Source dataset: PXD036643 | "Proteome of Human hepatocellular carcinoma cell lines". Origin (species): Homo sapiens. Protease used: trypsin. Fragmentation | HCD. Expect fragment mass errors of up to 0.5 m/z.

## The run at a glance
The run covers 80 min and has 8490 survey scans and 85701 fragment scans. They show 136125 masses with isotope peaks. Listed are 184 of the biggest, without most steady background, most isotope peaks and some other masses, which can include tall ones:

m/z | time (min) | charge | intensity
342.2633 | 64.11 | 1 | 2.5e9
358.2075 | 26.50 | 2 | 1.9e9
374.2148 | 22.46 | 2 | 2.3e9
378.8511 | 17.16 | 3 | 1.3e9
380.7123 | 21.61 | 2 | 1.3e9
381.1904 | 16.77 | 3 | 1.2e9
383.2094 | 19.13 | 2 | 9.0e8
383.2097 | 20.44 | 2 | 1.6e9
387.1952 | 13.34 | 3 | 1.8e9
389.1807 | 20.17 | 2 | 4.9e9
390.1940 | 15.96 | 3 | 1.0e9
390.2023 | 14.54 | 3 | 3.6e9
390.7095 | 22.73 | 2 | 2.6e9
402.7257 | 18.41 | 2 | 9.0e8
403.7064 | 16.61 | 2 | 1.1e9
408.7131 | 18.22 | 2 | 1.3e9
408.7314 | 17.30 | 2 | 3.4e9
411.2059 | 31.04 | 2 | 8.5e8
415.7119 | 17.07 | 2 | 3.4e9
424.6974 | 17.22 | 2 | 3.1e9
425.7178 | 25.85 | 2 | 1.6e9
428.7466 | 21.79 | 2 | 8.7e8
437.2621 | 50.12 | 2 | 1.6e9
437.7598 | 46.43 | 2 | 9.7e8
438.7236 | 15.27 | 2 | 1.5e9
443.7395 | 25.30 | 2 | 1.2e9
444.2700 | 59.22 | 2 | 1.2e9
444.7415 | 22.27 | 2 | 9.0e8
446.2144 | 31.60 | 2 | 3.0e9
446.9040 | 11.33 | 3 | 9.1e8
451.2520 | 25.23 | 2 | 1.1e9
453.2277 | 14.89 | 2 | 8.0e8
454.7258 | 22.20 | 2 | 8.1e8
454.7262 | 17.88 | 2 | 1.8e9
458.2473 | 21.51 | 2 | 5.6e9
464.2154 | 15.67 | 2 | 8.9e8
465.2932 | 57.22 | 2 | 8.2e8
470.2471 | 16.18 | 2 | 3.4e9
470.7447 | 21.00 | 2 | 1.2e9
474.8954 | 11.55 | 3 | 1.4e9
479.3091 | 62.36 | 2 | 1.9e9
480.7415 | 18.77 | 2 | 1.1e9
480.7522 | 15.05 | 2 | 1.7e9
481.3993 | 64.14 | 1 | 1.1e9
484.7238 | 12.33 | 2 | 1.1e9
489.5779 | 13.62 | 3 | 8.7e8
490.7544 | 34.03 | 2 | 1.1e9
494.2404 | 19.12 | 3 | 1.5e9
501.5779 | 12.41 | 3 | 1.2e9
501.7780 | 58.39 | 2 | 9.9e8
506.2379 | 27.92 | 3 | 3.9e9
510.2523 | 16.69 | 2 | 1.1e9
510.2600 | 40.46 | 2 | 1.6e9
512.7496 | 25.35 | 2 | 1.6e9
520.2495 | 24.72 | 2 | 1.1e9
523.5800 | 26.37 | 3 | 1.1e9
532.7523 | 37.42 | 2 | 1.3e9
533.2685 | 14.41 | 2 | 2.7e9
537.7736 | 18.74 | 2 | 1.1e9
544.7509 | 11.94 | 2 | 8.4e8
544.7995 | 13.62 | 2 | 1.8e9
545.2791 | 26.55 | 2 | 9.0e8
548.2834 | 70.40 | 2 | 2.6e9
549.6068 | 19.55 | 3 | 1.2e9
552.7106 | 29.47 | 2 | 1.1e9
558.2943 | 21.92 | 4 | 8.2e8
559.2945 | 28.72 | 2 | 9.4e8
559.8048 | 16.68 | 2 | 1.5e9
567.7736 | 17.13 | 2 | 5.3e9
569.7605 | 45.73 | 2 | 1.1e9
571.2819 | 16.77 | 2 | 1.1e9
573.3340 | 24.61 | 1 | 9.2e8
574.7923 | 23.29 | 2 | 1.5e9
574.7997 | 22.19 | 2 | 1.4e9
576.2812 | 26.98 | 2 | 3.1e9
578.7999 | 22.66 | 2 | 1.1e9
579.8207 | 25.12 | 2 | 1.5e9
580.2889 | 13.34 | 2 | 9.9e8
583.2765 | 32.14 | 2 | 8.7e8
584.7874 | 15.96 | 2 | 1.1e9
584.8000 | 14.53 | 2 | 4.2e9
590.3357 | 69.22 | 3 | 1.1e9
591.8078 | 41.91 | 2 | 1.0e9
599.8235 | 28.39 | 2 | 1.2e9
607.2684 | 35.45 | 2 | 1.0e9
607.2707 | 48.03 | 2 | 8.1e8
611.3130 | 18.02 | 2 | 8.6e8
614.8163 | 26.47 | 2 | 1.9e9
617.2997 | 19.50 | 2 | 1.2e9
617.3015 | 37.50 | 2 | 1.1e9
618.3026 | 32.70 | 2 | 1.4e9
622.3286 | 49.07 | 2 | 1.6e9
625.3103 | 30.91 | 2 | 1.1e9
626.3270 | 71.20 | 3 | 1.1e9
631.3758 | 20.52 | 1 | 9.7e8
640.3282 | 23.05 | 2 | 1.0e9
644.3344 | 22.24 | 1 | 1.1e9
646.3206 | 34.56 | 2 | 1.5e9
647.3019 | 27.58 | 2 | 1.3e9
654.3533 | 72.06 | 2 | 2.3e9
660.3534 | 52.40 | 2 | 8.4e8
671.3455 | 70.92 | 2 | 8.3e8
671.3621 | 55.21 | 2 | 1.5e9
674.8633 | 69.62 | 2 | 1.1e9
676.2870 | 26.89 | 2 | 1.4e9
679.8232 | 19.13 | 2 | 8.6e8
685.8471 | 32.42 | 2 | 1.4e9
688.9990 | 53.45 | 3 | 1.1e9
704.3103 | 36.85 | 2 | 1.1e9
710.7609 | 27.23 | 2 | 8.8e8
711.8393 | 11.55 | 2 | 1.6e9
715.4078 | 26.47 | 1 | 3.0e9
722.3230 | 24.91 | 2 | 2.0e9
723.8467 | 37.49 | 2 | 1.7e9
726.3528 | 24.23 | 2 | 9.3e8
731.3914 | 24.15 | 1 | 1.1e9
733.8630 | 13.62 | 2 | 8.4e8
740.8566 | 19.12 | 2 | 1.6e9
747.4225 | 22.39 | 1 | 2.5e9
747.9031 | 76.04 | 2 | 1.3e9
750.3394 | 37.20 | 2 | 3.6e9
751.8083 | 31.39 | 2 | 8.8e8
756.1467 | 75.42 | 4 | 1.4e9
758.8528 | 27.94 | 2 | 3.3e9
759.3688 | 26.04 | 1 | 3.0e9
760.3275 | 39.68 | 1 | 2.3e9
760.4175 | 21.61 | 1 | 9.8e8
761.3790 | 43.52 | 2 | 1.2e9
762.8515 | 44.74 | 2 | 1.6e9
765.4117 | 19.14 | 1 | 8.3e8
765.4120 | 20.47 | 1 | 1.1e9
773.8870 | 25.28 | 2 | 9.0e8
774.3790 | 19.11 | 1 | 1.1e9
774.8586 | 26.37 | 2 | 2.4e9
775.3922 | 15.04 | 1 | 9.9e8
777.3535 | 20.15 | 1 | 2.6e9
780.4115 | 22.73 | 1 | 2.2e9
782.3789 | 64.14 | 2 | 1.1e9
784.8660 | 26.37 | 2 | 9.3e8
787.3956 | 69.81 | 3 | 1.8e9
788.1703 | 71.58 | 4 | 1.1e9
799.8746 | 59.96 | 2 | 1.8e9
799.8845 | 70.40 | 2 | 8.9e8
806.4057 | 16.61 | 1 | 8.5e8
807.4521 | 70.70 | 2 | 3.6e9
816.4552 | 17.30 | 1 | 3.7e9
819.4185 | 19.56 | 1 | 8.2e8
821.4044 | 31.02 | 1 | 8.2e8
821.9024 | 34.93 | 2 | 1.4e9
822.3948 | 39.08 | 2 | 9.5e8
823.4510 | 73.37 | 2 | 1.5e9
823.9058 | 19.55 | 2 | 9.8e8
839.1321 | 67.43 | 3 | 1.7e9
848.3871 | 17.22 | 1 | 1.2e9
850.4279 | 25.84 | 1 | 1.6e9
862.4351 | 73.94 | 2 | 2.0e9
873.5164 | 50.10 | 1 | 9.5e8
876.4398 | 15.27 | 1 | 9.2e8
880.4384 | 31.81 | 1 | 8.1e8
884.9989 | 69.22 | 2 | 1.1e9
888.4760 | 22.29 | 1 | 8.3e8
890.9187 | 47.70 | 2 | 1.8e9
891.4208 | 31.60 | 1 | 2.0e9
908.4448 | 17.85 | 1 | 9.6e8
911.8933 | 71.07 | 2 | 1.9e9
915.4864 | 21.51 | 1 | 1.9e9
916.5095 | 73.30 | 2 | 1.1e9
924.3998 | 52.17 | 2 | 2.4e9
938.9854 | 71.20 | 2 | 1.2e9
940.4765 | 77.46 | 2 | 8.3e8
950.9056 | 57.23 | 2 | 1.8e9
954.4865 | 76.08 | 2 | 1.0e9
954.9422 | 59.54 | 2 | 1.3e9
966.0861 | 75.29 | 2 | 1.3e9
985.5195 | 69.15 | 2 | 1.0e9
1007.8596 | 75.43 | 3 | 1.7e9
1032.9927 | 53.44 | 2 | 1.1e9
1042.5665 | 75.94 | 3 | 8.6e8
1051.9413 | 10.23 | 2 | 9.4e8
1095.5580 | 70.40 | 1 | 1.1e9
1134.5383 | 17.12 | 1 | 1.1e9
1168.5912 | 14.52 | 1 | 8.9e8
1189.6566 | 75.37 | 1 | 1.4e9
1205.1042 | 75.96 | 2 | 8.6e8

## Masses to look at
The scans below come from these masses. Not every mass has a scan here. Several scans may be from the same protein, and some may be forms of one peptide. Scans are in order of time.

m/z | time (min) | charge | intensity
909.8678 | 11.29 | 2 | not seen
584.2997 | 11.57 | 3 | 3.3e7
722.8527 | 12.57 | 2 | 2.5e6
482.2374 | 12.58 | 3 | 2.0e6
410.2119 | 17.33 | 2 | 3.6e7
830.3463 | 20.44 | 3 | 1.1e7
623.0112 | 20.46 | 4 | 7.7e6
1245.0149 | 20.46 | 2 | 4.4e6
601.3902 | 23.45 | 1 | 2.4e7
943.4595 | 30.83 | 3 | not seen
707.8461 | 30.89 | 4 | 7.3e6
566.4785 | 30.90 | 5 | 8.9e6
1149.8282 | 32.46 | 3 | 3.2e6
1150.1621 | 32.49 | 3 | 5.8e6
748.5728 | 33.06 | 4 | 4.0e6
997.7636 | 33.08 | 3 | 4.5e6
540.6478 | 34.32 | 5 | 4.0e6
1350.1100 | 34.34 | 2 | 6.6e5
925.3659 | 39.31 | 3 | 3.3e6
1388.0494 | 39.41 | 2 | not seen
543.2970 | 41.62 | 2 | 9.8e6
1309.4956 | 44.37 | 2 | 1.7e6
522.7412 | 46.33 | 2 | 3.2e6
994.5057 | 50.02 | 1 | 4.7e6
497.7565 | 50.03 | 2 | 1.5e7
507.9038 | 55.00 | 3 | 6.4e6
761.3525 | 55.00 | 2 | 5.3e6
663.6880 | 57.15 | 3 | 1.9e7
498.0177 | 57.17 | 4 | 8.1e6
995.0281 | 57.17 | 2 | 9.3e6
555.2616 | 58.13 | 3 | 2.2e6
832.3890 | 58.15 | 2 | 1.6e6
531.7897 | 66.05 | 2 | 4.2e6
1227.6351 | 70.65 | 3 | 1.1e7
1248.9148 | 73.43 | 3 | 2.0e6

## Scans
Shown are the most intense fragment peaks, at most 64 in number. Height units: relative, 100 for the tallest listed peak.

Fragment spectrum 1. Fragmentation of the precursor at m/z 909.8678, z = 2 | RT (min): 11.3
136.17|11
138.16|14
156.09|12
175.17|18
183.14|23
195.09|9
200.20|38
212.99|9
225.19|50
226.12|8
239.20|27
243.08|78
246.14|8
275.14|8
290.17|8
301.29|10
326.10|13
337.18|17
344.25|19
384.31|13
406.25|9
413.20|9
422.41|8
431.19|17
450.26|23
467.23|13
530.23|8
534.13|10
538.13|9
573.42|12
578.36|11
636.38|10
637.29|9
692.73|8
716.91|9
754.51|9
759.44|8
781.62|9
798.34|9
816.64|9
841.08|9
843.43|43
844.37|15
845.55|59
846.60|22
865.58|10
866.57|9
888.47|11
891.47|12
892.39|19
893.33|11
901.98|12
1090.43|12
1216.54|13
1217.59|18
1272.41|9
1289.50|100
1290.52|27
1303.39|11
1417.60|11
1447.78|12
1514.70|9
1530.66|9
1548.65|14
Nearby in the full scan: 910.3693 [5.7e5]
First choice: AQTTNSNSSSSSDVSTHS plus a sodium ion in place of a proton (+21.982 Da), site not determined (prob. 0.90)
Protein: CLIP-associating protein 1 (CLASP1, Q7Z460)
Interpreted peaks:
b13	1289.50
y2	243.08
y2-H2O	225.19
b2	200.20
b13 isotope	1290.52
b2-NH3	183.14
y3	344.25
y4	431.19
a16	1548.65
b4-H2O	384.31
y12	1216.54
b9	891.47
y14	1417.60
y13	1303.39
b3	301.29
b13-NH3	1272.41
y4-H2O	413.20
y5	530.23

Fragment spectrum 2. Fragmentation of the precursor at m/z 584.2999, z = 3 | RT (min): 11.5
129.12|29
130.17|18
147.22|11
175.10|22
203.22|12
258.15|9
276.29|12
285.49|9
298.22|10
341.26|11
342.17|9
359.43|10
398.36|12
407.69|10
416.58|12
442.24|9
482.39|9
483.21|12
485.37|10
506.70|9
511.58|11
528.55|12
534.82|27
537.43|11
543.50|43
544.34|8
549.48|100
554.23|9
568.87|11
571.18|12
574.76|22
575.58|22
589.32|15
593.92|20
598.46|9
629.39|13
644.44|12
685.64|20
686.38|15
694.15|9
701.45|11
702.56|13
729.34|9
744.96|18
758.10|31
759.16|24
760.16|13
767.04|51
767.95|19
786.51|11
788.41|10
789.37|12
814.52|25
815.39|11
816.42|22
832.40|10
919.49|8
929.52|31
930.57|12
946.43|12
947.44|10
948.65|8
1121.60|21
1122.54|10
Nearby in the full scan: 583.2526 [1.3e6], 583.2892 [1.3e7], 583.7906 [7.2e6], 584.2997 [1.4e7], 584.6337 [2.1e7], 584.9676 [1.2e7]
First choice: SPGKLLGSGYGGLTGGSSR (prob. 0.45)
Protein: CLIP-associating protein 1 (CLASP1, Q7Z460), if the peptide is right
Interpreted peaks:
y12²⁺ or y18-H2O³⁺	549.48
y1	175.10
b18²⁺	789.37
b5	483.21
y18²⁺	832.40
y11²⁺	506.70

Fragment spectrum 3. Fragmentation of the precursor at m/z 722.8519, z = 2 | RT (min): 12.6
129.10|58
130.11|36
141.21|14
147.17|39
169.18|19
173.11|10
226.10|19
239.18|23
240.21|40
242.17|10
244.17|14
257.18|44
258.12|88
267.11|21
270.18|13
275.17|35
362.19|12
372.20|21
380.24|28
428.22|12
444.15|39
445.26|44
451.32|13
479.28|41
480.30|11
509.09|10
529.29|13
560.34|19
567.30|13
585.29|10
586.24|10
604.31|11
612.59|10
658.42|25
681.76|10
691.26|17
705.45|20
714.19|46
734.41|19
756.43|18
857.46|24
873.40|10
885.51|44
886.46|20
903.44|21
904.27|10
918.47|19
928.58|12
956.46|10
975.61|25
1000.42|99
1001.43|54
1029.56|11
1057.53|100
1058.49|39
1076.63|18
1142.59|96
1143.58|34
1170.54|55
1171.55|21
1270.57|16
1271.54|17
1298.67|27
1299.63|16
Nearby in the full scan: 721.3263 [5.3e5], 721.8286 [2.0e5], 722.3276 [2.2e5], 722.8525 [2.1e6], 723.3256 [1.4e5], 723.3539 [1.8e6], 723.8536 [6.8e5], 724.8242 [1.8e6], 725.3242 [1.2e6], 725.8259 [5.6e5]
First choice: TGERPSQEN(+0.98)GIQK (prob. 0.99)
Protein: Oxysterol-binding protein-related protein 2 (OSBPL2, Q9H1P3)
Interpreted peaks:
b10	1057.53
b9	1000.42
y1-H2O	129.10
b11	1170.54
precursor-H2O²⁺	714.19
y4	445.26
b8	885.51
y2-H2O	257.18
b4	444.15
b10 isotope	1058.49
y1	147.17
y2	275.17
b12	1298.67
b11 isotope	1171.55
b8 isotope	886.46
y5	560.34
b7	756.43
b12 isotope	1299.63
b2-H2O	141.21
b10²⁺	529.29
b3-H2O	270.18
y4-NH3	428.22

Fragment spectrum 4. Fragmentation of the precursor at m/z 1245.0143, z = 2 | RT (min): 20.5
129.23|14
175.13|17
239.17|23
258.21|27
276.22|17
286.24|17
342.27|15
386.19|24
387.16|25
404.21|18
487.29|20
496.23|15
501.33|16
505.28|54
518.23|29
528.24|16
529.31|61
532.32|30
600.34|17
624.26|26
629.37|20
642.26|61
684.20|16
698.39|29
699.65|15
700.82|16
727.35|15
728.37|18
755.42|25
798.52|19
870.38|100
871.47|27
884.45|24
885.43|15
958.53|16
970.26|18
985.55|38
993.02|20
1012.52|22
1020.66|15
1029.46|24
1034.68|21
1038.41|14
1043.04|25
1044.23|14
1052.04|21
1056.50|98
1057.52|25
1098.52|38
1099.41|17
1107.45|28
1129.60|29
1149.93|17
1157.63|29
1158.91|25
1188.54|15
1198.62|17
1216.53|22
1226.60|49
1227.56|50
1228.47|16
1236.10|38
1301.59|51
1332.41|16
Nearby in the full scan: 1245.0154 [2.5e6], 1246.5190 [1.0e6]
First choice: GDLSRPEDADTSGPC(+57.02)C(+57.02)EHTQEK (prob. 0.99)
Protein: Tether containing UBX domain for GLUT4 (ASPSCR1, Q9BZE9)
Interpreted peaks:
b8	870.38
b10	1056.50
y5	642.26
b5	529.31
y4	505.28
b13	1301.59
b12-NH3 or y10-H2O	1227.56
b12-H2O	1226.60
precursor-H2O²⁺	1236.10
b11	1157.63
b20²⁺	1107.45
a3 or y2-H2O	258.21
b8 isotope	871.47
b7	755.42
b10 isotope	1057.52
y3-H2O	386.19
y21²⁺ or a12	1216.53
y4-H2O	487.29
b18²⁺	993.02
y3	404.21
b3	286.24
y2	276.22
y11	1332.41
a5	501.33
a7	727.35
y9	1188.54
b10-H2O	1038.41

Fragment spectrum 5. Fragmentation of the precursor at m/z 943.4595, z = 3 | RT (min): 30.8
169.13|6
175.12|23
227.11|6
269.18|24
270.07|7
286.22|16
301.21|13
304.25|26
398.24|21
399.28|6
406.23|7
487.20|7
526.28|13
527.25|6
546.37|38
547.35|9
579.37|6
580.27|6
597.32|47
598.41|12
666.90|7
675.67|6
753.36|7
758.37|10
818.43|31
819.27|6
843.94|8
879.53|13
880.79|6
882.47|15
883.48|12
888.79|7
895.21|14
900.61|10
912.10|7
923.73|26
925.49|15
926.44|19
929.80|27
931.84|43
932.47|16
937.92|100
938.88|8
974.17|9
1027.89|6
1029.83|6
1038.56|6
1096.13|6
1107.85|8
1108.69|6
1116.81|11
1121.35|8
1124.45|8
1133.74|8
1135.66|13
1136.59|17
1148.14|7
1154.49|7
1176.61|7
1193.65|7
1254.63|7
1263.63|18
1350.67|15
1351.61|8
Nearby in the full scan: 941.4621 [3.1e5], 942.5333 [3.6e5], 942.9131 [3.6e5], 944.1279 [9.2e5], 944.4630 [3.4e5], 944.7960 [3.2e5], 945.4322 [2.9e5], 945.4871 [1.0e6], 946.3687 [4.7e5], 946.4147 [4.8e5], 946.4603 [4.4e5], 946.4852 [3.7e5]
First choice: ERPVDREPVDREPVVC(+57.02)HPDLEER (prob. 0.99)
Protein: Tether containing UBX domain for GLUT4 (ASPSCR1, Q9BZE9)
Interpreted peaks:
precursor-H2O³⁺	937.92
b5	597.32
y4	546.37
y13²⁺	818.43
y2	304.25
b2-NH3	269.18
y1	175.12
y9-H2O	1136.59
b2	286.22
b7	882.47
y15²⁺	925.49
y11	1350.67
b13³⁺	526.28
b5 isotope	598.41
y18²⁺	1116.81
y22³⁺	900.61
y6	758.37
y4 isotope	547.35
y16²⁺	974.17
y11 isotope	1351.61
b6	753.36
y9	1154.49
b10-NH3	1176.61
b10	1193.65
b5-H2O	579.37
y17²⁺	1038.56

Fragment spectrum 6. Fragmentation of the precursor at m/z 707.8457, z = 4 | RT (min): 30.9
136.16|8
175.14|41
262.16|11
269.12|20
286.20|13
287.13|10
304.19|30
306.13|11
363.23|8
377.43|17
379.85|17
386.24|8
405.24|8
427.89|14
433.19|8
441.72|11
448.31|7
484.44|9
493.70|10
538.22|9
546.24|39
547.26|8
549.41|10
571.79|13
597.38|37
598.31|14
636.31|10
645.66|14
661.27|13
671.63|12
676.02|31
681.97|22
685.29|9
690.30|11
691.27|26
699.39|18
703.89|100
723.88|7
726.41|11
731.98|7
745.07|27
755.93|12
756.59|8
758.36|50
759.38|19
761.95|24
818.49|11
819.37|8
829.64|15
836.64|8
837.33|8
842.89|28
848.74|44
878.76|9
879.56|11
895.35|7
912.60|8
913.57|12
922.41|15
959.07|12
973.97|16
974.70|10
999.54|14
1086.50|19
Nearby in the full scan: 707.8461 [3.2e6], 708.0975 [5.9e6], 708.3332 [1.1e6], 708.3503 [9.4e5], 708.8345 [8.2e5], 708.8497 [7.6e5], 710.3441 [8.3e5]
The same neutral mass as scan 5, in a different charge state and at about the same time. The peaks in common include that scan's b2, y1, y2, y4, y6, y13²⁺ and y16²⁺.
First choice: ERPVDREPVDREPVVC(+57.02)HPDLEER (prob. 0.99)
Protein: Tether containing UBX domain for GLUT4 (ASPSCR1, Q9BZE9)
Interpreted peaks:
y6	758.36
y21³⁺	848.74
y1	175.14
y4	546.24
b5 or b10²⁺	597.38
y11²⁺	676.02
y2	304.19
b2-NH3	269.12
y6 isotope	759.38
b6²⁺	377.43
y6²⁺	379.85
y16²⁺	973.97
b16³⁺	645.66
y5	661.27
b2	286.20
y13²⁺	818.49
b7²⁺	441.72
y3	433.19
y4 isotope	547.26
y7	895.35
y7²⁺	448.31

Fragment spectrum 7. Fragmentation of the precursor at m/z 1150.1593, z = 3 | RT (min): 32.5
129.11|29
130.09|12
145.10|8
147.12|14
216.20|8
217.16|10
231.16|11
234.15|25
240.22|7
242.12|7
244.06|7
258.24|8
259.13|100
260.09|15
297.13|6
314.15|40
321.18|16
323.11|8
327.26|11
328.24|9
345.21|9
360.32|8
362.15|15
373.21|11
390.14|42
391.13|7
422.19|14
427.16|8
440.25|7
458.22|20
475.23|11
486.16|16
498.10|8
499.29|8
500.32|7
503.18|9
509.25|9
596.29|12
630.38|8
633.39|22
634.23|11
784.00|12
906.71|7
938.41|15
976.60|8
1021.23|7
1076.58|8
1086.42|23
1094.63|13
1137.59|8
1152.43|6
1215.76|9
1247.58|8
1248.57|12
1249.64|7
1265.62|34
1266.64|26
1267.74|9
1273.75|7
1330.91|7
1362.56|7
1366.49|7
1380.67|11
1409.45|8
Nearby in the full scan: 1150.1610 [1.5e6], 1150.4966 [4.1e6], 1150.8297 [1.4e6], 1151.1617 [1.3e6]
First choice: SGNMIQSANDKN(+0.98)FDDEDSVDGNRPSSASSTSSK (prob. 0.45) or SGNMIQSAN(+0.98)DKNFDDEDSVDGNRPSSASSTSSK (prob. 0.20) or SGNMIQSANDKNFDDEDSVDGN(+0.98)RPSSASSTSSK (prob. 0.05)
The doubt is over which residue is modified.
Protein: CLIP-associating protein 1 (CLASP1, Q7Z460), if the peptide is right
Interpreted peaks (first sequence):
b3	259.13
b4	390.14
y13	1265.62
y1-H2O	129.11
y13 isotope	1266.64
y2	234.15
y13²⁺	633.39
b5-NH3	486.16
y3	321.18
a4	362.15
y10	938.41
y4	422.19
y1	147.12
y11 or y21²⁺	1094.63
y6	596.29
y16²⁺	784.00
y13-NH3	1248.57
a5	475.23
y14	1380.67
b4-NH3	373.21
a3	231.16
y2-NH3	217.16
b5	503.18
y5	509.25
b2	145.10
b18-H2O²⁺	976.60
y2-H2O	216.20
y11-H2O	1076.58
y27²⁺	1409.45
y25²⁺	1330.91
y14-H2O	1362.56
y20²⁺	1021.23
y24²⁺	1273.75
y13-NH3 isotope	1249.64
b3-NH3	242.12
b4 isotope	391.13

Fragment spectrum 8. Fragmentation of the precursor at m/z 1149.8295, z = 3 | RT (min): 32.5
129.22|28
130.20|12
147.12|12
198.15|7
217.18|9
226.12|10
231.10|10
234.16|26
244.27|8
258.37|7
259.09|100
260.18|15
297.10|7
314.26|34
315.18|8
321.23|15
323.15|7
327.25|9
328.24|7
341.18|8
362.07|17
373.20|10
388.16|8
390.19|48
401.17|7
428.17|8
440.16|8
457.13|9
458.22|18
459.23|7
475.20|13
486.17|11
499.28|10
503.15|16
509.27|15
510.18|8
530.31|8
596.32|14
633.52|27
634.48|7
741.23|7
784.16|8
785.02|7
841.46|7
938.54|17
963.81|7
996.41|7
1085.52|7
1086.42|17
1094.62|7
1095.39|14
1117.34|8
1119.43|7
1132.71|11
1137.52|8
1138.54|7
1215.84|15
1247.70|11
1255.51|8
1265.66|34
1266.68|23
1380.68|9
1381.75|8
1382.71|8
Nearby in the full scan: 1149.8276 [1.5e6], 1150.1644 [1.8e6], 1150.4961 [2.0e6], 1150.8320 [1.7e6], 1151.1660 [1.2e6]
First choice: SGNMIQSANDKNFDDEDSVDGNRPSSASSTSSK (prob. 0.99)
Protein: CLIP-associating protein 1 (CLASP1, Q7Z460)
Interpreted peaks:
b3	259.09
b4	390.19
y13	1265.66
y1-H2O	129.22
y13²⁺	633.52
y2	234.16
y13 isotope	1266.68
y10	938.54
b5	503.15
y3	321.23
y23²⁺	1215.84
y5	509.27
y6	596.32
a5	475.20
y1	147.12
y13-H2O	1247.70
b5-NH3	486.17
b4-NH3	373.20
a3	231.10
y14	1380.68
y2-NH3	217.18
y14 isotope	1381.75
y16²⁺	784.16
b23²⁺	1255.51
y21-H2O²⁺	1085.52

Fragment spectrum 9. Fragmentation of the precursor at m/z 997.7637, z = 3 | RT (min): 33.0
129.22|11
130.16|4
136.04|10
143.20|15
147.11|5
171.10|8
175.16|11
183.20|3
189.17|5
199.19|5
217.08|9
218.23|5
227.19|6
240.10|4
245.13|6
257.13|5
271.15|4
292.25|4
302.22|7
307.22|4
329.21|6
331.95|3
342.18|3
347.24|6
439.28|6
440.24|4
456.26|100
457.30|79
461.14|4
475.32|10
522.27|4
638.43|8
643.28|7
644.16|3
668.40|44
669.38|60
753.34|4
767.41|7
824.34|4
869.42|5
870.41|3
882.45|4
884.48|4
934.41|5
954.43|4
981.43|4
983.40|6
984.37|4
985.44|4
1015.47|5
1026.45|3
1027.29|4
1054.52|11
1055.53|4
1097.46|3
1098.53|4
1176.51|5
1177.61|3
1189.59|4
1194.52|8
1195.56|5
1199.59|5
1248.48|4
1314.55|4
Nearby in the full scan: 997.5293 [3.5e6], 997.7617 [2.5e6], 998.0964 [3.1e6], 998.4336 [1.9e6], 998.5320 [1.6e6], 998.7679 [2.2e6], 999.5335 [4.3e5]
First choice: GLMAGGRPEGQYSEDEDTDTDEYKEAK (prob. 0.99)
Protein: Chaperone Ric-8A (RIC8A, Q9NPQ8)
Interpreted peaks:
a2	143.20
y1-H2O	129.22
b11	1054.52
y4	475.32
Y immonium	136.04
b2	171.10
y5	638.43
b3	302.22
y6	767.41
b7	643.28
y3	347.24
y3-H2O	329.21
y8	983.40
y1	147.11
b9	869.42
y8 isotope	984.37
y11	1314.55
a12	1189.59
y7	882.45
y9	1098.53
b9 isotope	870.41
b7 isotope	644.16

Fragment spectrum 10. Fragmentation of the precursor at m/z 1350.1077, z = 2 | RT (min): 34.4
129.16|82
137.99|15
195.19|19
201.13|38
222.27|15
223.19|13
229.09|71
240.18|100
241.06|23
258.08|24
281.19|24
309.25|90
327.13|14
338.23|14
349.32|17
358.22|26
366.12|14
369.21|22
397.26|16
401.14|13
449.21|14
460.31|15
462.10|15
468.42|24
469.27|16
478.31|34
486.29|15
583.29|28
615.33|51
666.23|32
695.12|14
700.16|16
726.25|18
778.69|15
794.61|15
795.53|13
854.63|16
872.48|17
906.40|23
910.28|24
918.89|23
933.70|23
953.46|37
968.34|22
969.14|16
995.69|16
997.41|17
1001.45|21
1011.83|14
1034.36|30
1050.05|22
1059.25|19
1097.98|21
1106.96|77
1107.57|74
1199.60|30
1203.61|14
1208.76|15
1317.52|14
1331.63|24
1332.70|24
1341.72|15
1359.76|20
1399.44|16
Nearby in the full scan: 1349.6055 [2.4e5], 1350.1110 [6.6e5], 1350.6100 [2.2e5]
First choice: VEEKPPNPMEGMTEEQKEHEAMK picked at isotope +1 (prob. 0.98)
Protein: Chaperone Ric-8A (RIC8A, Q9NPQ8)
Interpreted peaks:
y1-H2O	129.16
y19²⁺	1106.96
b2	229.09
y5	615.33
a2	201.13
y4	478.31
b5	583.29
b3	358.22
y11	1359.76
y3	349.32
y7	872.48
y4-H2O	460.31
b4	486.29

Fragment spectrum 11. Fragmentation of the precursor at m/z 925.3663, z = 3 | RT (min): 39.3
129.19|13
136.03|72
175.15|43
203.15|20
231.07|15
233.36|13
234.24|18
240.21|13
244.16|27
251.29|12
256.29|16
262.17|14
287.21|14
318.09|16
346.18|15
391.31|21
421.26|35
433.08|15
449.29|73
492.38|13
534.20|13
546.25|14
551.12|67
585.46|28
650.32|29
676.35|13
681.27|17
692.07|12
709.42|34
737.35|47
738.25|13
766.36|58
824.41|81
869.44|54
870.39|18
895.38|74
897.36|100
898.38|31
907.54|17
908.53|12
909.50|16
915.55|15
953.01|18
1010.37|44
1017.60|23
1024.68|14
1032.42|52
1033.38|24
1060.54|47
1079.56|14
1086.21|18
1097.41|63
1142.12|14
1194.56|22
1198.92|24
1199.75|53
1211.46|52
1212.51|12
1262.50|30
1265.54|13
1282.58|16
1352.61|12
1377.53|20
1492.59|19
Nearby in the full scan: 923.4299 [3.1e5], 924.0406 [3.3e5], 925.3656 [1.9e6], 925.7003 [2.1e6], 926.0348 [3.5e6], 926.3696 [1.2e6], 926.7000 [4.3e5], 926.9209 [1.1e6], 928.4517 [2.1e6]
First choice: RYEPYGMYSDDDANSDASSVC(+57.02)SER (prob. 0.99)
Protein: CLIP-associating protein 1 (CLASP1, Q7Z460)
Interpreted peaks:
b7	897.36
y7	824.41
y8	895.38
b3 or b7²⁺	449.29
Y immonium	136.03
y4	551.12
y10	1097.41
b6	766.36
a7	869.44
y11	1211.46
b8	1060.54
y6	737.35
y9	1010.37
y1	175.15
a3	421.26
b5	709.42
b7 isotope	898.38
b10	1262.50
y5	650.32
y11-NH3	1194.56
y3	391.31
b11	1377.53
b12	1492.59
y12	1282.58
b4	546.25
y2-NH3	287.21
y12-NH3	1265.54
y6 isotope	738.25
a1	129.19
y4-NH3	534.20
y11 isotope	1212.51

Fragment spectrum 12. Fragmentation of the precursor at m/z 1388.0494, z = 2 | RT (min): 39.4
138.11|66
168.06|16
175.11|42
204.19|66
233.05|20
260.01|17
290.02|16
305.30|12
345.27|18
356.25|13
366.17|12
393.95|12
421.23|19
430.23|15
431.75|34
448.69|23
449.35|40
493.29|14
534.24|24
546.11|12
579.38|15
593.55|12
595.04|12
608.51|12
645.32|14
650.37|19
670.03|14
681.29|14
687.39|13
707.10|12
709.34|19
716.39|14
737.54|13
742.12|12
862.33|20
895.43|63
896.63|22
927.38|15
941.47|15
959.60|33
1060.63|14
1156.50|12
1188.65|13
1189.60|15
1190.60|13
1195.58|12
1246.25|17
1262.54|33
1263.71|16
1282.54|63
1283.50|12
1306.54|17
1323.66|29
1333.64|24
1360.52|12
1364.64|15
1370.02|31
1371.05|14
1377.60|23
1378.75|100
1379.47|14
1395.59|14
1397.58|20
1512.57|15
First choice: RYEPYGMYSDDDANSDASSVC(+57.02)SER picked at isotope +1 (prob. 0.90)
Protein: CLIP-associating protein 1 (CLASP1, Q7Z460)
Interpreted peaks:
precursor-H2O²⁺	1378.75
y8	895.43
y12	1282.54
y1	175.11
b3	449.35
b10	1262.54
y4-NH3	534.24
b11	1377.60
y13	1397.58
b5	709.34
a3	421.23
y5	650.37
b10 isotope	1263.71
y14	1512.57
b8	1060.63
a5	681.29
y12 isotope	1283.50
b11-NH3	1360.52

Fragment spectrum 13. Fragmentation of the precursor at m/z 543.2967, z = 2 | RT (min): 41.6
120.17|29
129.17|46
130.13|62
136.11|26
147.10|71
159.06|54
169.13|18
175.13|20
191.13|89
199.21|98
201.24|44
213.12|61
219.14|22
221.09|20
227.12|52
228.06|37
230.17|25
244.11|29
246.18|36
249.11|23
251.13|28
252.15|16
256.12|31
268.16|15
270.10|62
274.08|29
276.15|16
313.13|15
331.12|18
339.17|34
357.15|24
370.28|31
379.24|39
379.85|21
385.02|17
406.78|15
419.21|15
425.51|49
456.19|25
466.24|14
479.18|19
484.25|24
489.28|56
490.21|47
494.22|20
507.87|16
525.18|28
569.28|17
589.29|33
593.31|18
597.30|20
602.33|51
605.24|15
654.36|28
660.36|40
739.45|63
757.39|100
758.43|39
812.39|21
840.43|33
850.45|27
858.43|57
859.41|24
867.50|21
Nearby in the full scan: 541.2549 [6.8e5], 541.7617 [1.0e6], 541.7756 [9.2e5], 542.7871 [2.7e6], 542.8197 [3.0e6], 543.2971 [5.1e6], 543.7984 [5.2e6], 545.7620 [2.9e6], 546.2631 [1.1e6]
First choice: AFQHLGWVK (prob. 0.99)
Protein: Glutathione S-transferase 3, mitochondrial (MGST3, O14880)
Interpreted peaks:
a2	191.13
y1	147.10
y6	739.45
y4	489.28
W immonium	159.06
y5	602.33
y1-H2O	129.17
y2	246.18
b7	840.43
y6²⁺	370.28
F immonium	120.17
b6	654.36
y7-NH3	850.45
a4	456.19
b4	484.25
b2	219.14
y7	867.50
a7	812.39
b5	597.30
a5	569.28
y8²⁺	507.87
b4-H2O	466.24

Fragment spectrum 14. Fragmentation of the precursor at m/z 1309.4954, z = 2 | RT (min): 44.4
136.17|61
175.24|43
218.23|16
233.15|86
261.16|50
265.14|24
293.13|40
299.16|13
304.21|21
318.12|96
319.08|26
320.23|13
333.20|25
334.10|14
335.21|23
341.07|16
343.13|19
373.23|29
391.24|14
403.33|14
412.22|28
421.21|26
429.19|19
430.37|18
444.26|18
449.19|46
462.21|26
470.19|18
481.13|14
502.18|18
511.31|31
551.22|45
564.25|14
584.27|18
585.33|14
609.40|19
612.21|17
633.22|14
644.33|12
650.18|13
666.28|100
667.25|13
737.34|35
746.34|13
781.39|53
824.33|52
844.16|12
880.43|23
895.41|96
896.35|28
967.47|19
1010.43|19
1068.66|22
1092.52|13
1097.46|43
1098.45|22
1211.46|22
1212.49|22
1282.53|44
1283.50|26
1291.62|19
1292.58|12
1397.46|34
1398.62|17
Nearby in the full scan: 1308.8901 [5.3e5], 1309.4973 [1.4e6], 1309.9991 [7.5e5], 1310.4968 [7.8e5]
Against scan 11, the neutral mass is about 156.10 Da lighter. Recurring here: scan 11's y5, y6, y7, y8, y9, y10, y11 and y12.
First choice: YEPYGMYSDDDANSDASSVC(+57.02)SER (prob. 0.99)
Protein: CLIP-associating protein 1 (CLASP1, Q7Z460)
Interpreted peaks:
y8	895.41
y7	824.33
y4	551.22
y12	1282.53
y1	175.24
y10	1097.46
b2	293.13
y6	737.34
y13	1397.46
y3-H2O	373.23
y8 isotope	896.35
y12 isotope	1283.50
a2	265.14
y11	1211.46
y10 isotope	1098.45
y2	304.21
y9	1010.43
y13 isotope	1398.62
y3	391.24
y5	650.18

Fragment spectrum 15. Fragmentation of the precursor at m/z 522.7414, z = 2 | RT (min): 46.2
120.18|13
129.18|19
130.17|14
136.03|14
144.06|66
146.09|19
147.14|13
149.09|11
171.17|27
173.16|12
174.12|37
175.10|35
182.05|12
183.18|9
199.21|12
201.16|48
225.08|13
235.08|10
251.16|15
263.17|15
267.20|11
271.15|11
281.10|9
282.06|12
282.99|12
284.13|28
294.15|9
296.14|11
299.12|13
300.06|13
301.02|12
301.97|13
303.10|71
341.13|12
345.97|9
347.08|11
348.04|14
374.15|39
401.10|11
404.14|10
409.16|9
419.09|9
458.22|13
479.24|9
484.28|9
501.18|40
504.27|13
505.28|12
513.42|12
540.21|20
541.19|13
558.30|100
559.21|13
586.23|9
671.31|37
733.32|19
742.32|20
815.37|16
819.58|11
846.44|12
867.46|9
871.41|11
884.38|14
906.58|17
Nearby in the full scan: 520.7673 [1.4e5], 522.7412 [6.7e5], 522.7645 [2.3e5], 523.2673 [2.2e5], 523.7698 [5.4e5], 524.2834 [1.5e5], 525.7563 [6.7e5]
First choice: (+42.01)-MEALGPGGDR (prob. 0.99)
Protein: Protein Shroom1 (SHROOM1, Q2M3G4)
Interpreted peaks:
y6	558.30
b2	303.10
y5	501.18
b3	374.15
b1	174.12
y7	671.31
y6-H2O	540.21
y8	742.32
a1	146.09
y5²⁺	251.16
y6 isotope	559.21
y9	871.41
y3	347.08
y4	404.14

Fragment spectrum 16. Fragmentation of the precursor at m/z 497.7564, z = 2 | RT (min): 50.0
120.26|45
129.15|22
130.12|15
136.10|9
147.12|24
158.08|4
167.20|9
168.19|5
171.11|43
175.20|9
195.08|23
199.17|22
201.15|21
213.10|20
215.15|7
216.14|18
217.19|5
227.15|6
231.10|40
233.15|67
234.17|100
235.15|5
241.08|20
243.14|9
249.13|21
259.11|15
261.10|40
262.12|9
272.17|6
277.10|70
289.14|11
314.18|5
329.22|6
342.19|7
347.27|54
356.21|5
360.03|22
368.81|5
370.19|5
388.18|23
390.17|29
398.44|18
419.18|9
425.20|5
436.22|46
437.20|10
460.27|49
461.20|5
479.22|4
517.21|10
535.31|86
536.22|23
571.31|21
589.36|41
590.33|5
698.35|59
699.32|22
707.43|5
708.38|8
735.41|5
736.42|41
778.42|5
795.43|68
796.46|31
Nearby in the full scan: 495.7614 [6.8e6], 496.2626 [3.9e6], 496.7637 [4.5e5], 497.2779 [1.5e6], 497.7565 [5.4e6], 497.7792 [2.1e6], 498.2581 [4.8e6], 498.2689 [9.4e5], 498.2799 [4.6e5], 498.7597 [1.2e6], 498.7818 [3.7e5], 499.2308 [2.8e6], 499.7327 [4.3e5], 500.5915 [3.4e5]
First choice: EEFELLSK (prob. 0.99)
Protein: Trimethyllysine dioxygenase, mitochondrial (TMLHE, Q9NVH6)
Interpreted peaks:
y2	234.17
b4	535.31
y3	347.27
y4	460.27
F immonium	120.26
y5	589.36
y6	736.42
a2	231.10
y1	147.12
b4 isotope	536.22
b3-H2O	388.18
y1-H2O	129.15
y5-H2O	571.31
b2-H2O	241.08
y2-H2O	216.14
b2	259.11
b4-H2O	517.21
y3-H2O	329.22
y6²⁺	368.81
y4 isotope	461.20
y5 isotope	590.33

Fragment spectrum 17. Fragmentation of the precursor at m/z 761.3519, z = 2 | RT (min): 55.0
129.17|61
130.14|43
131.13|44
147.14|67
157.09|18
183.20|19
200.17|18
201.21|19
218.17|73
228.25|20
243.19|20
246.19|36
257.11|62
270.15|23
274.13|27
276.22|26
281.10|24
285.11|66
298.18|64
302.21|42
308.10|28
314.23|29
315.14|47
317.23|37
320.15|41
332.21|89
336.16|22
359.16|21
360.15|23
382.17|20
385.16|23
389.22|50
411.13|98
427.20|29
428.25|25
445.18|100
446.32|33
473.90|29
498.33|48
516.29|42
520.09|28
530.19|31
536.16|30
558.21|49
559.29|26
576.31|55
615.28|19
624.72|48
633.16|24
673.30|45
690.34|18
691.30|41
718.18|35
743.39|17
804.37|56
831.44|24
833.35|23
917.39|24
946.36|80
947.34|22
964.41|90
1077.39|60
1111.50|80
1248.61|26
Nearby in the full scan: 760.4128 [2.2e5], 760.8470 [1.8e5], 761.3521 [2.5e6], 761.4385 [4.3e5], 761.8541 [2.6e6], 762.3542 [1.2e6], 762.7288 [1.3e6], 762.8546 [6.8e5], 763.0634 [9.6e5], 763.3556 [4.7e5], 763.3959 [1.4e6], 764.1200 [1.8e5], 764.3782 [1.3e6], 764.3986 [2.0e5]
First choice: LC(+57.02)HFC(+57.02)IDMLNAK (prob. 0.99)
Protein: Alpha-soluble NSF attachment protein (NAPA, P54920)
Interpreted peaks:
y4	445.18
b3	411.13
y8	964.41
y3	332.21
b7	946.36
y9	1111.50
y2	218.17
y1	147.14
y1-H2O	129.17
b8	1077.39
y7	804.37
y5	576.31
b4	558.21
y10²⁺	624.72
y6	691.30
a2	246.19
b5	718.18
y4 isotope	446.32
b7²⁺ or y8-H2O²⁺	473.90
y4-H2O	427.20
y3-H2O	314.23
b2	274.13
y10	1248.61
b6	831.44
b7 isotope	947.34
y2-H2O	200.17
a5	690.34

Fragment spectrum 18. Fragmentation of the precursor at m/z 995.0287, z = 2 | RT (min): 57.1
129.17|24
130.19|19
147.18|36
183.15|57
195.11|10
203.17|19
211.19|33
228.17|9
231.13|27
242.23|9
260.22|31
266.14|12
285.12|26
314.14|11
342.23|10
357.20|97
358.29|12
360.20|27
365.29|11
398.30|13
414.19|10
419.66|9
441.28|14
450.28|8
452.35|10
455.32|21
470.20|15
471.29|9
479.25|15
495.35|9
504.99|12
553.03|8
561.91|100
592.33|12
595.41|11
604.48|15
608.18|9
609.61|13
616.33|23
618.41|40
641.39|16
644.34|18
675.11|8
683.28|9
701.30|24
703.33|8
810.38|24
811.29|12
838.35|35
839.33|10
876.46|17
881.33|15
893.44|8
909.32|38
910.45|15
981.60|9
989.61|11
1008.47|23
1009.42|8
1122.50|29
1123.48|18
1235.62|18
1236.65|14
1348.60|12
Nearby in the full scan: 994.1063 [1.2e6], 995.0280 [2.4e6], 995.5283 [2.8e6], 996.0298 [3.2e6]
First choice: TEEFHGHAVNLLGNLPLK (prob. 0.99)
Protein: Chaperone Ric-8A (RIC8A, Q9NPQ8)
Interpreted peaks:
b10²⁺	561.91
y3	357.20
b11²⁺	618.41
b8	909.32
y1	147.18
b7	838.35
y2	260.22
b10	1122.50
b3	360.20
b2	231.13
a7	810.38
b6	701.30
y1-H2O	129.17
b9	1008.47
a5	616.33
a2	203.17
b11	1235.62
b5	644.34
b10 isotope	1123.48
y6	641.39
a4	479.25
b8 isotope	910.45
a8	881.33
b11 isotope	1236.65
y3 isotope	358.29
b12	1348.60
y4-H2O	452.35
b3-H2O	342.23
b7 isotope	839.33
b6-H2O	683.28
y9	981.60
y2-H2O	242.23
b9 isotope	1009.42

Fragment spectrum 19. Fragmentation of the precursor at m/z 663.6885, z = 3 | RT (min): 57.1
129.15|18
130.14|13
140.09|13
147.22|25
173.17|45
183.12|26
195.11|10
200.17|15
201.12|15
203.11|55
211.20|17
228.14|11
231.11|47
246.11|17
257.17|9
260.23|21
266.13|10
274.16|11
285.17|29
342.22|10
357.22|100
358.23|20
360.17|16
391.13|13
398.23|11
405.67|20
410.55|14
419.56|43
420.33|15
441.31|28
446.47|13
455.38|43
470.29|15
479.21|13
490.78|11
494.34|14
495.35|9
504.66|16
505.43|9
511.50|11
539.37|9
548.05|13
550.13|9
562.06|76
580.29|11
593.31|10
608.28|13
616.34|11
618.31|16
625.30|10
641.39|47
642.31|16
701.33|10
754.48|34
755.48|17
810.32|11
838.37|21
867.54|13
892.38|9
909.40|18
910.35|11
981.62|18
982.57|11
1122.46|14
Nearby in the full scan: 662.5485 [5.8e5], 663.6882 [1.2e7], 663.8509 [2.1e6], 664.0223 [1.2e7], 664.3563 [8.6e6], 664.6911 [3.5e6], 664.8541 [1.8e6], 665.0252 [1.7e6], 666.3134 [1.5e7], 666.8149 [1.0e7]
The same neutral mass as scan 18, at another charge and at about the same time. The peaks in common include that scan's b10, b10²⁺, b11²⁺, y1, y2, y3, y6 and y9.
First choice: TEEFHGHAVNLLGNLPLK (prob. 0.99)
Protein: Chaperone Ric-8A (RIC8A, Q9NPQ8)
Interpreted peaks:
y3	357.22
b10²⁺	562.06
a2	203.11
b2	231.11
y6	641.39
b7²⁺	419.56
b8²⁺	455.38
y7	754.48
y1	147.22
y2	260.23
b7	838.37
y3 isotope	358.23
b8	909.40
y1-H2O	129.15
y9	981.62
y7 isotope	755.48
b9²⁺	504.66
b3	360.17
b11²⁺	618.31
y6 isotope	642.31
y4	470.29
b10	1122.46
a4	479.21
y8	867.54
y9 isotope	982.57
b8 isotope	910.35
a7	810.32
b6	701.33

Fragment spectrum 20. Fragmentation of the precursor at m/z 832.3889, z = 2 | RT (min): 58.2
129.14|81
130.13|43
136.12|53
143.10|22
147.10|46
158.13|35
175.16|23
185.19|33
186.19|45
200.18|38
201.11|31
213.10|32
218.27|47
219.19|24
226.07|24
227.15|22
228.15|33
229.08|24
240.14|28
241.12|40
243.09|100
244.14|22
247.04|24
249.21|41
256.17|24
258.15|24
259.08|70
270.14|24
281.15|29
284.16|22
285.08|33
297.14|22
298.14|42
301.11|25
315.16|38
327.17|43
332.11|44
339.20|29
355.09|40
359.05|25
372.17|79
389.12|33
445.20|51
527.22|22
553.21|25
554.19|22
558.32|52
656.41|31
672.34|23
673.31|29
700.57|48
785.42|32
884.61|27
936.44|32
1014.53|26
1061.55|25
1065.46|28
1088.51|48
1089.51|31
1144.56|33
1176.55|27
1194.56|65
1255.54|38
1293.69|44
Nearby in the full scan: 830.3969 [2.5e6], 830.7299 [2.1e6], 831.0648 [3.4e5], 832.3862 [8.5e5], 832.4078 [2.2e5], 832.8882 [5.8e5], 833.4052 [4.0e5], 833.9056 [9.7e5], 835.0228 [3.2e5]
Against scan 17, this peptide measures about 142.07 Da heavier. The peaks in common include scan 17's y1, y2, y3 and y4. Shifted by that mass: scan 17's b3 to 553.21 (b5 here), b4 to 700.57 (b6 here), b7 to 1088.51 (b9 here).
First choice: AALC(+57.02)HFC(+57.02)IDMLNAK (prob. 0.99)
Protein: Alpha-soluble NSF attachment protein (NAPA, P54920)
Interpreted peaks:
y1-H2O	129.14
y5-H2O	558.32
y4	445.20
b9	1088.51
b6	700.57
y2	218.27
y1	147.10
y3	332.11
y2-H2O	200.18
a3	228.15
b9 isotope	1089.51
y6-H2O	673.31
b5	553.21
b3	256.17
a6	672.34
b2	143.10

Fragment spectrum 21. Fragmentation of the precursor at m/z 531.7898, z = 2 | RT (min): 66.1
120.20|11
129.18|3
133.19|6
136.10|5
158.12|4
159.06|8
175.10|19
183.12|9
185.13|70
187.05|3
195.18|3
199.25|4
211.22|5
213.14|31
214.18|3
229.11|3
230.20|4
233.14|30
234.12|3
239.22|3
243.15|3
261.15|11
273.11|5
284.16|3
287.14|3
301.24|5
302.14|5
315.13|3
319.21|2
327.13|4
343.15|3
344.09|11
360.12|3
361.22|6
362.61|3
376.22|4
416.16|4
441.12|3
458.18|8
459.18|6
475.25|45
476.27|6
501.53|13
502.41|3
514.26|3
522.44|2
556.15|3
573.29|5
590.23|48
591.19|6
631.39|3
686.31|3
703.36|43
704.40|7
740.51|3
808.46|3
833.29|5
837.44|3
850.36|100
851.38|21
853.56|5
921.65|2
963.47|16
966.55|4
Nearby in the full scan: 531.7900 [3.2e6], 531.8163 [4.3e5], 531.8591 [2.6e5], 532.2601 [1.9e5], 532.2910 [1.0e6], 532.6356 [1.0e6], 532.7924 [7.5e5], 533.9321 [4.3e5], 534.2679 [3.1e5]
First choice: VLFIDNWR (prob. 0.99)
Protein: Trimethyllysine dioxygenase, mitochondrial (TMLHE, Q9NVH6)
Interpreted peaks:
y6	850.36
a2	185.13
y4	590.23
y3	475.25
y5	703.36
b2	213.14
y6 isotope	851.38
y1	175.10
y7	963.47
y2-NH3	344.09
F immonium	120.20
W immonium	159.06
y3-NH3	458.18
y5 isotope	704.40
y2	361.22
y3 isotope	476.27
y4 isotope	591.19
y4-NH3	573.29
y1-NH3	158.12
y5-NH3	686.31
b3	360.12
b2-H2O	195.18

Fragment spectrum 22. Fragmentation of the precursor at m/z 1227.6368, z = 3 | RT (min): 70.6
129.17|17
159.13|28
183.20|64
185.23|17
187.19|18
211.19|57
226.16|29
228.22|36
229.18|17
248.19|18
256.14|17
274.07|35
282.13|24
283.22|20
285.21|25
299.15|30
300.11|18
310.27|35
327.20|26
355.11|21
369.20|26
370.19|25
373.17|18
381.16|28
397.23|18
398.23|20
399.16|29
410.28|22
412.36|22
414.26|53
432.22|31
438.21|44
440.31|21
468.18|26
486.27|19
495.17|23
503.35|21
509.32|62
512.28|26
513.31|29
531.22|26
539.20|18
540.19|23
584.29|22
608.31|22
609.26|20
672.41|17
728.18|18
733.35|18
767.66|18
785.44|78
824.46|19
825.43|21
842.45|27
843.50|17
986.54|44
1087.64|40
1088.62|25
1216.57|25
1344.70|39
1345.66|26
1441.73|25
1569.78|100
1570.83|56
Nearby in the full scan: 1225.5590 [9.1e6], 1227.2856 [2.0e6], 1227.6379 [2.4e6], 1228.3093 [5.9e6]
First choice: SASGEVLGSWGGSGGTIPIVQAVPQGAETPRPLFQTK picked at isotope +1 (prob. 0.90)
Protein: Protein Shroom1 (SHROOM1, Q2M3G4)
Interpreted peaks:
y14	1569.78
y14²⁺	785.44
y14 isotope	1570.83
y8	986.54
y9	1087.64
y12	1344.70
b5	432.22
b6	531.22
y12 isotope	1345.66
y9 isotope	1088.62
y10	1216.57
y2	248.19
y6	733.35
y1-H2O	129.17

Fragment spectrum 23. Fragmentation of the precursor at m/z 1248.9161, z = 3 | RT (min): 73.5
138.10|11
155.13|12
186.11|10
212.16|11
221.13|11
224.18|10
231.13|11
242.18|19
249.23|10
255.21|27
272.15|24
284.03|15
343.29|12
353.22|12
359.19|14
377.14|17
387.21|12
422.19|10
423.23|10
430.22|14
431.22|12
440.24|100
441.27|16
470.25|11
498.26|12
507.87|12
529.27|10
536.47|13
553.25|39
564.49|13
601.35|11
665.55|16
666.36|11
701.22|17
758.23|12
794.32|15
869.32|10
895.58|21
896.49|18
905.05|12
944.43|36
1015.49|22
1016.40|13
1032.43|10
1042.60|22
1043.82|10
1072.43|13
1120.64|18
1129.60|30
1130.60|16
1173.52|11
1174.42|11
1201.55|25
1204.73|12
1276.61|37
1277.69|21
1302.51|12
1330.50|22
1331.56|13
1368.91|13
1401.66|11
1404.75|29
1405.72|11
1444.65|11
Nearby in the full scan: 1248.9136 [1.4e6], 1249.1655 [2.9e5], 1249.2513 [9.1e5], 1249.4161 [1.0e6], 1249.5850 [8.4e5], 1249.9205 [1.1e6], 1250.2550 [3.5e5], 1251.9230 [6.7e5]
First choice: AAMRPAC(+57.02)GEAGEEAASTFEPGSYQFSFTQLLPAPR (prob. 0.99)
Protein: Protein Shroom1 (SHROOM1, Q2M3G4)
Interpreted peaks:
y4	440.24
y5	553.25
y11	1276.61
b9	944.43
y10	1129.60
y12	1404.75
b12 or y33³⁺	1201.55
y2	272.15
y9	1042.60
b13	1330.50
b10	1015.49
y11 isotope	1277.69
y8	895.58
b14²⁺	701.22
y10 isotope	1130.60
y4 isotope	441.27
b4	430.22
b10 isotope	1016.40
b13 isotope	1331.56
b11	1072.43
a13	1302.51
b7	758.23
y3	343.29
a15	1444.65
a12	1173.52
b12²⁺	601.35
y12 isotope	1405.72
b14 or y26²⁺	1401.66
y4-H2O	422.19

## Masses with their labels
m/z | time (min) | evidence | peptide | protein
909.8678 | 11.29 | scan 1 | AQTTNSNSSSSSDVSTHS and a sodium ion in place of a proton (+21.982 Da), position not fixed by the fragments | CLASP1
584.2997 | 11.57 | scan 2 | SPGKLLGSGYGGLTGGSSR (only a guess) | CLASP1, if the peptide is right
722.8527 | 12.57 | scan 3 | TGERPSQEN(+0.98)GIQK | OSBPL2
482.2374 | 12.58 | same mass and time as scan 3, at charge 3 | TGERPSQEN(+0.98)GIQK | OSBPL2
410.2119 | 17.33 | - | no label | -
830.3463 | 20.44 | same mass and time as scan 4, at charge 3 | GDLSRPEDADTSGPC(+57.02)C(+57.02)EHTQEK | ASPSCR1
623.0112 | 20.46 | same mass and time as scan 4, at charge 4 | GDLSRPEDADTSGPC(+57.02)C(+57.02)EHTQEK | ASPSCR1
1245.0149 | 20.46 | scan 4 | GDLSRPEDADTSGPC(+57.02)C(+57.02)EHTQEK | ASPSCR1
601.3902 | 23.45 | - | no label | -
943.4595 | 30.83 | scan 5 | ERPVDREPVDREPVVC(+57.02)HPDLEER | ASPSCR1
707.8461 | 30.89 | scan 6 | ERPVDREPVDREPVVC(+57.02)HPDLEER | ASPSCR1
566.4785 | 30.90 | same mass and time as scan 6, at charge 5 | ERPVDREPVDREPVVC(+57.02)HPDLEER | ASPSCR1
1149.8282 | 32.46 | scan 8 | SGNMIQSANDKNFDDEDSVDGNRPSSASSTSSK | CLASP1
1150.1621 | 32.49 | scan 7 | SGNMIQSANDKN(+0.98)FDDEDSVDGNRPSSASSTSSK (only a guess) | CLASP1, if the peptide is right
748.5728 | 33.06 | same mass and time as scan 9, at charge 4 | GLMAGGRPEGQYSEDEDTDTDEYKEAK | RIC8A
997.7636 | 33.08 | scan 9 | GLMAGGRPEGQYSEDEDTDTDEYKEAK | RIC8A
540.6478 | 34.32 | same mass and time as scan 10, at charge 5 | VEEKPPNPMEGMTEEQKEHEAMK picked at isotope +1 | RIC8A
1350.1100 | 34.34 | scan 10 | VEEKPPNPMEGMTEEQKEHEAMK picked at isotope +1 | RIC8A
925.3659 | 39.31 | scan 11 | RYEPYGMYSDDDANSDASSVC(+57.02)SER | CLASP1
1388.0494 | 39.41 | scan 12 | RYEPYGMYSDDDANSDASSVC(+57.02)SER picked at isotope +1 | CLASP1
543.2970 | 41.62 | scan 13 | AFQHLGWVK | MGST3
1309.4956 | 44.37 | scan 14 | YEPYGMYSDDDANSDASSVC(+57.02)SER | CLASP1
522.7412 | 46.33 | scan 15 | (+42.01)-MEALGPGGDR | SHROOM1
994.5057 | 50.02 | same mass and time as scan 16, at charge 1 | EEFELLSK | TMLHE
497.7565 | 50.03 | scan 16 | EEFELLSK | TMLHE
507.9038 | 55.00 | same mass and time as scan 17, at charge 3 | LC(+57.02)HFC(+57.02)IDMLNAK | NAPA
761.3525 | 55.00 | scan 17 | LC(+57.02)HFC(+57.02)IDMLNAK | NAPA
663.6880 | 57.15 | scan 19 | TEEFHGHAVNLLGNLPLK | RIC8A
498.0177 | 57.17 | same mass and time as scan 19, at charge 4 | TEEFHGHAVNLLGNLPLK | RIC8A
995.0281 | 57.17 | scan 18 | TEEFHGHAVNLLGNLPLK | RIC8A
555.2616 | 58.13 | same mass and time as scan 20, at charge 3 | AALC(+57.02)HFC(+57.02)IDMLNAK | NAPA
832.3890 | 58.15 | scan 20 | AALC(+57.02)HFC(+57.02)IDMLNAK | NAPA
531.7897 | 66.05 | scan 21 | VLFIDNWR | TMLHE
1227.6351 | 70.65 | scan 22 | SASGEVLGSWGGSGGTIPIVQAVPQGAETPRPLFQTK picked at isotope +1 | SHROOM1
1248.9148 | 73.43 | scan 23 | AAMRPAC(+57.02)GEAGEEAASTFEPGSYQFSFTQLLPAPR | SHROOM1

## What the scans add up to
- Scans 1, 8, 11, 12 and 14: 4 peptides of CLIP-associating protein 1 (CLASP1, Q7Z460). These scans cover residues 229-261, 815-838 and 1521-1538 of its 1538 residues. Scans 2 and 7 may belong here too.
- Scans 4, 5 and 6: 2 peptides of Tether containing UBX domain for GLUT4 (ASPSCR1, Q9BZE9). These scans cover residues 210-231 and 310-332 of its 553 residues.
- Scans 9, 10, 18 and 19: 3 peptides of Chaperone Ric-8A (RIC8A, Q9NPQ8). These scans cover residues 268-285, 424-450 and 460-482 of its 531 residues.
- Scans 15, 22 and 23: 3 peptides of Protein Shroom1 (SHROOM1, Q2M3G4). These scans cover residues 1-10, 306-342 and 584-618 of its 852 residues.
- Scans 16 and 21: 2 peptides of Trimethyllysine dioxygenase, mitochondrial (TMLHE, Q9NVH6). These scans cover residues 287-294 and 379-386 of its 421 residues.
- Scans 17 and 20: 2 peptides of Alpha-soluble NSF attachment protein (NAPA, P54920). These scans cover residues 209-222 of its 295 residues.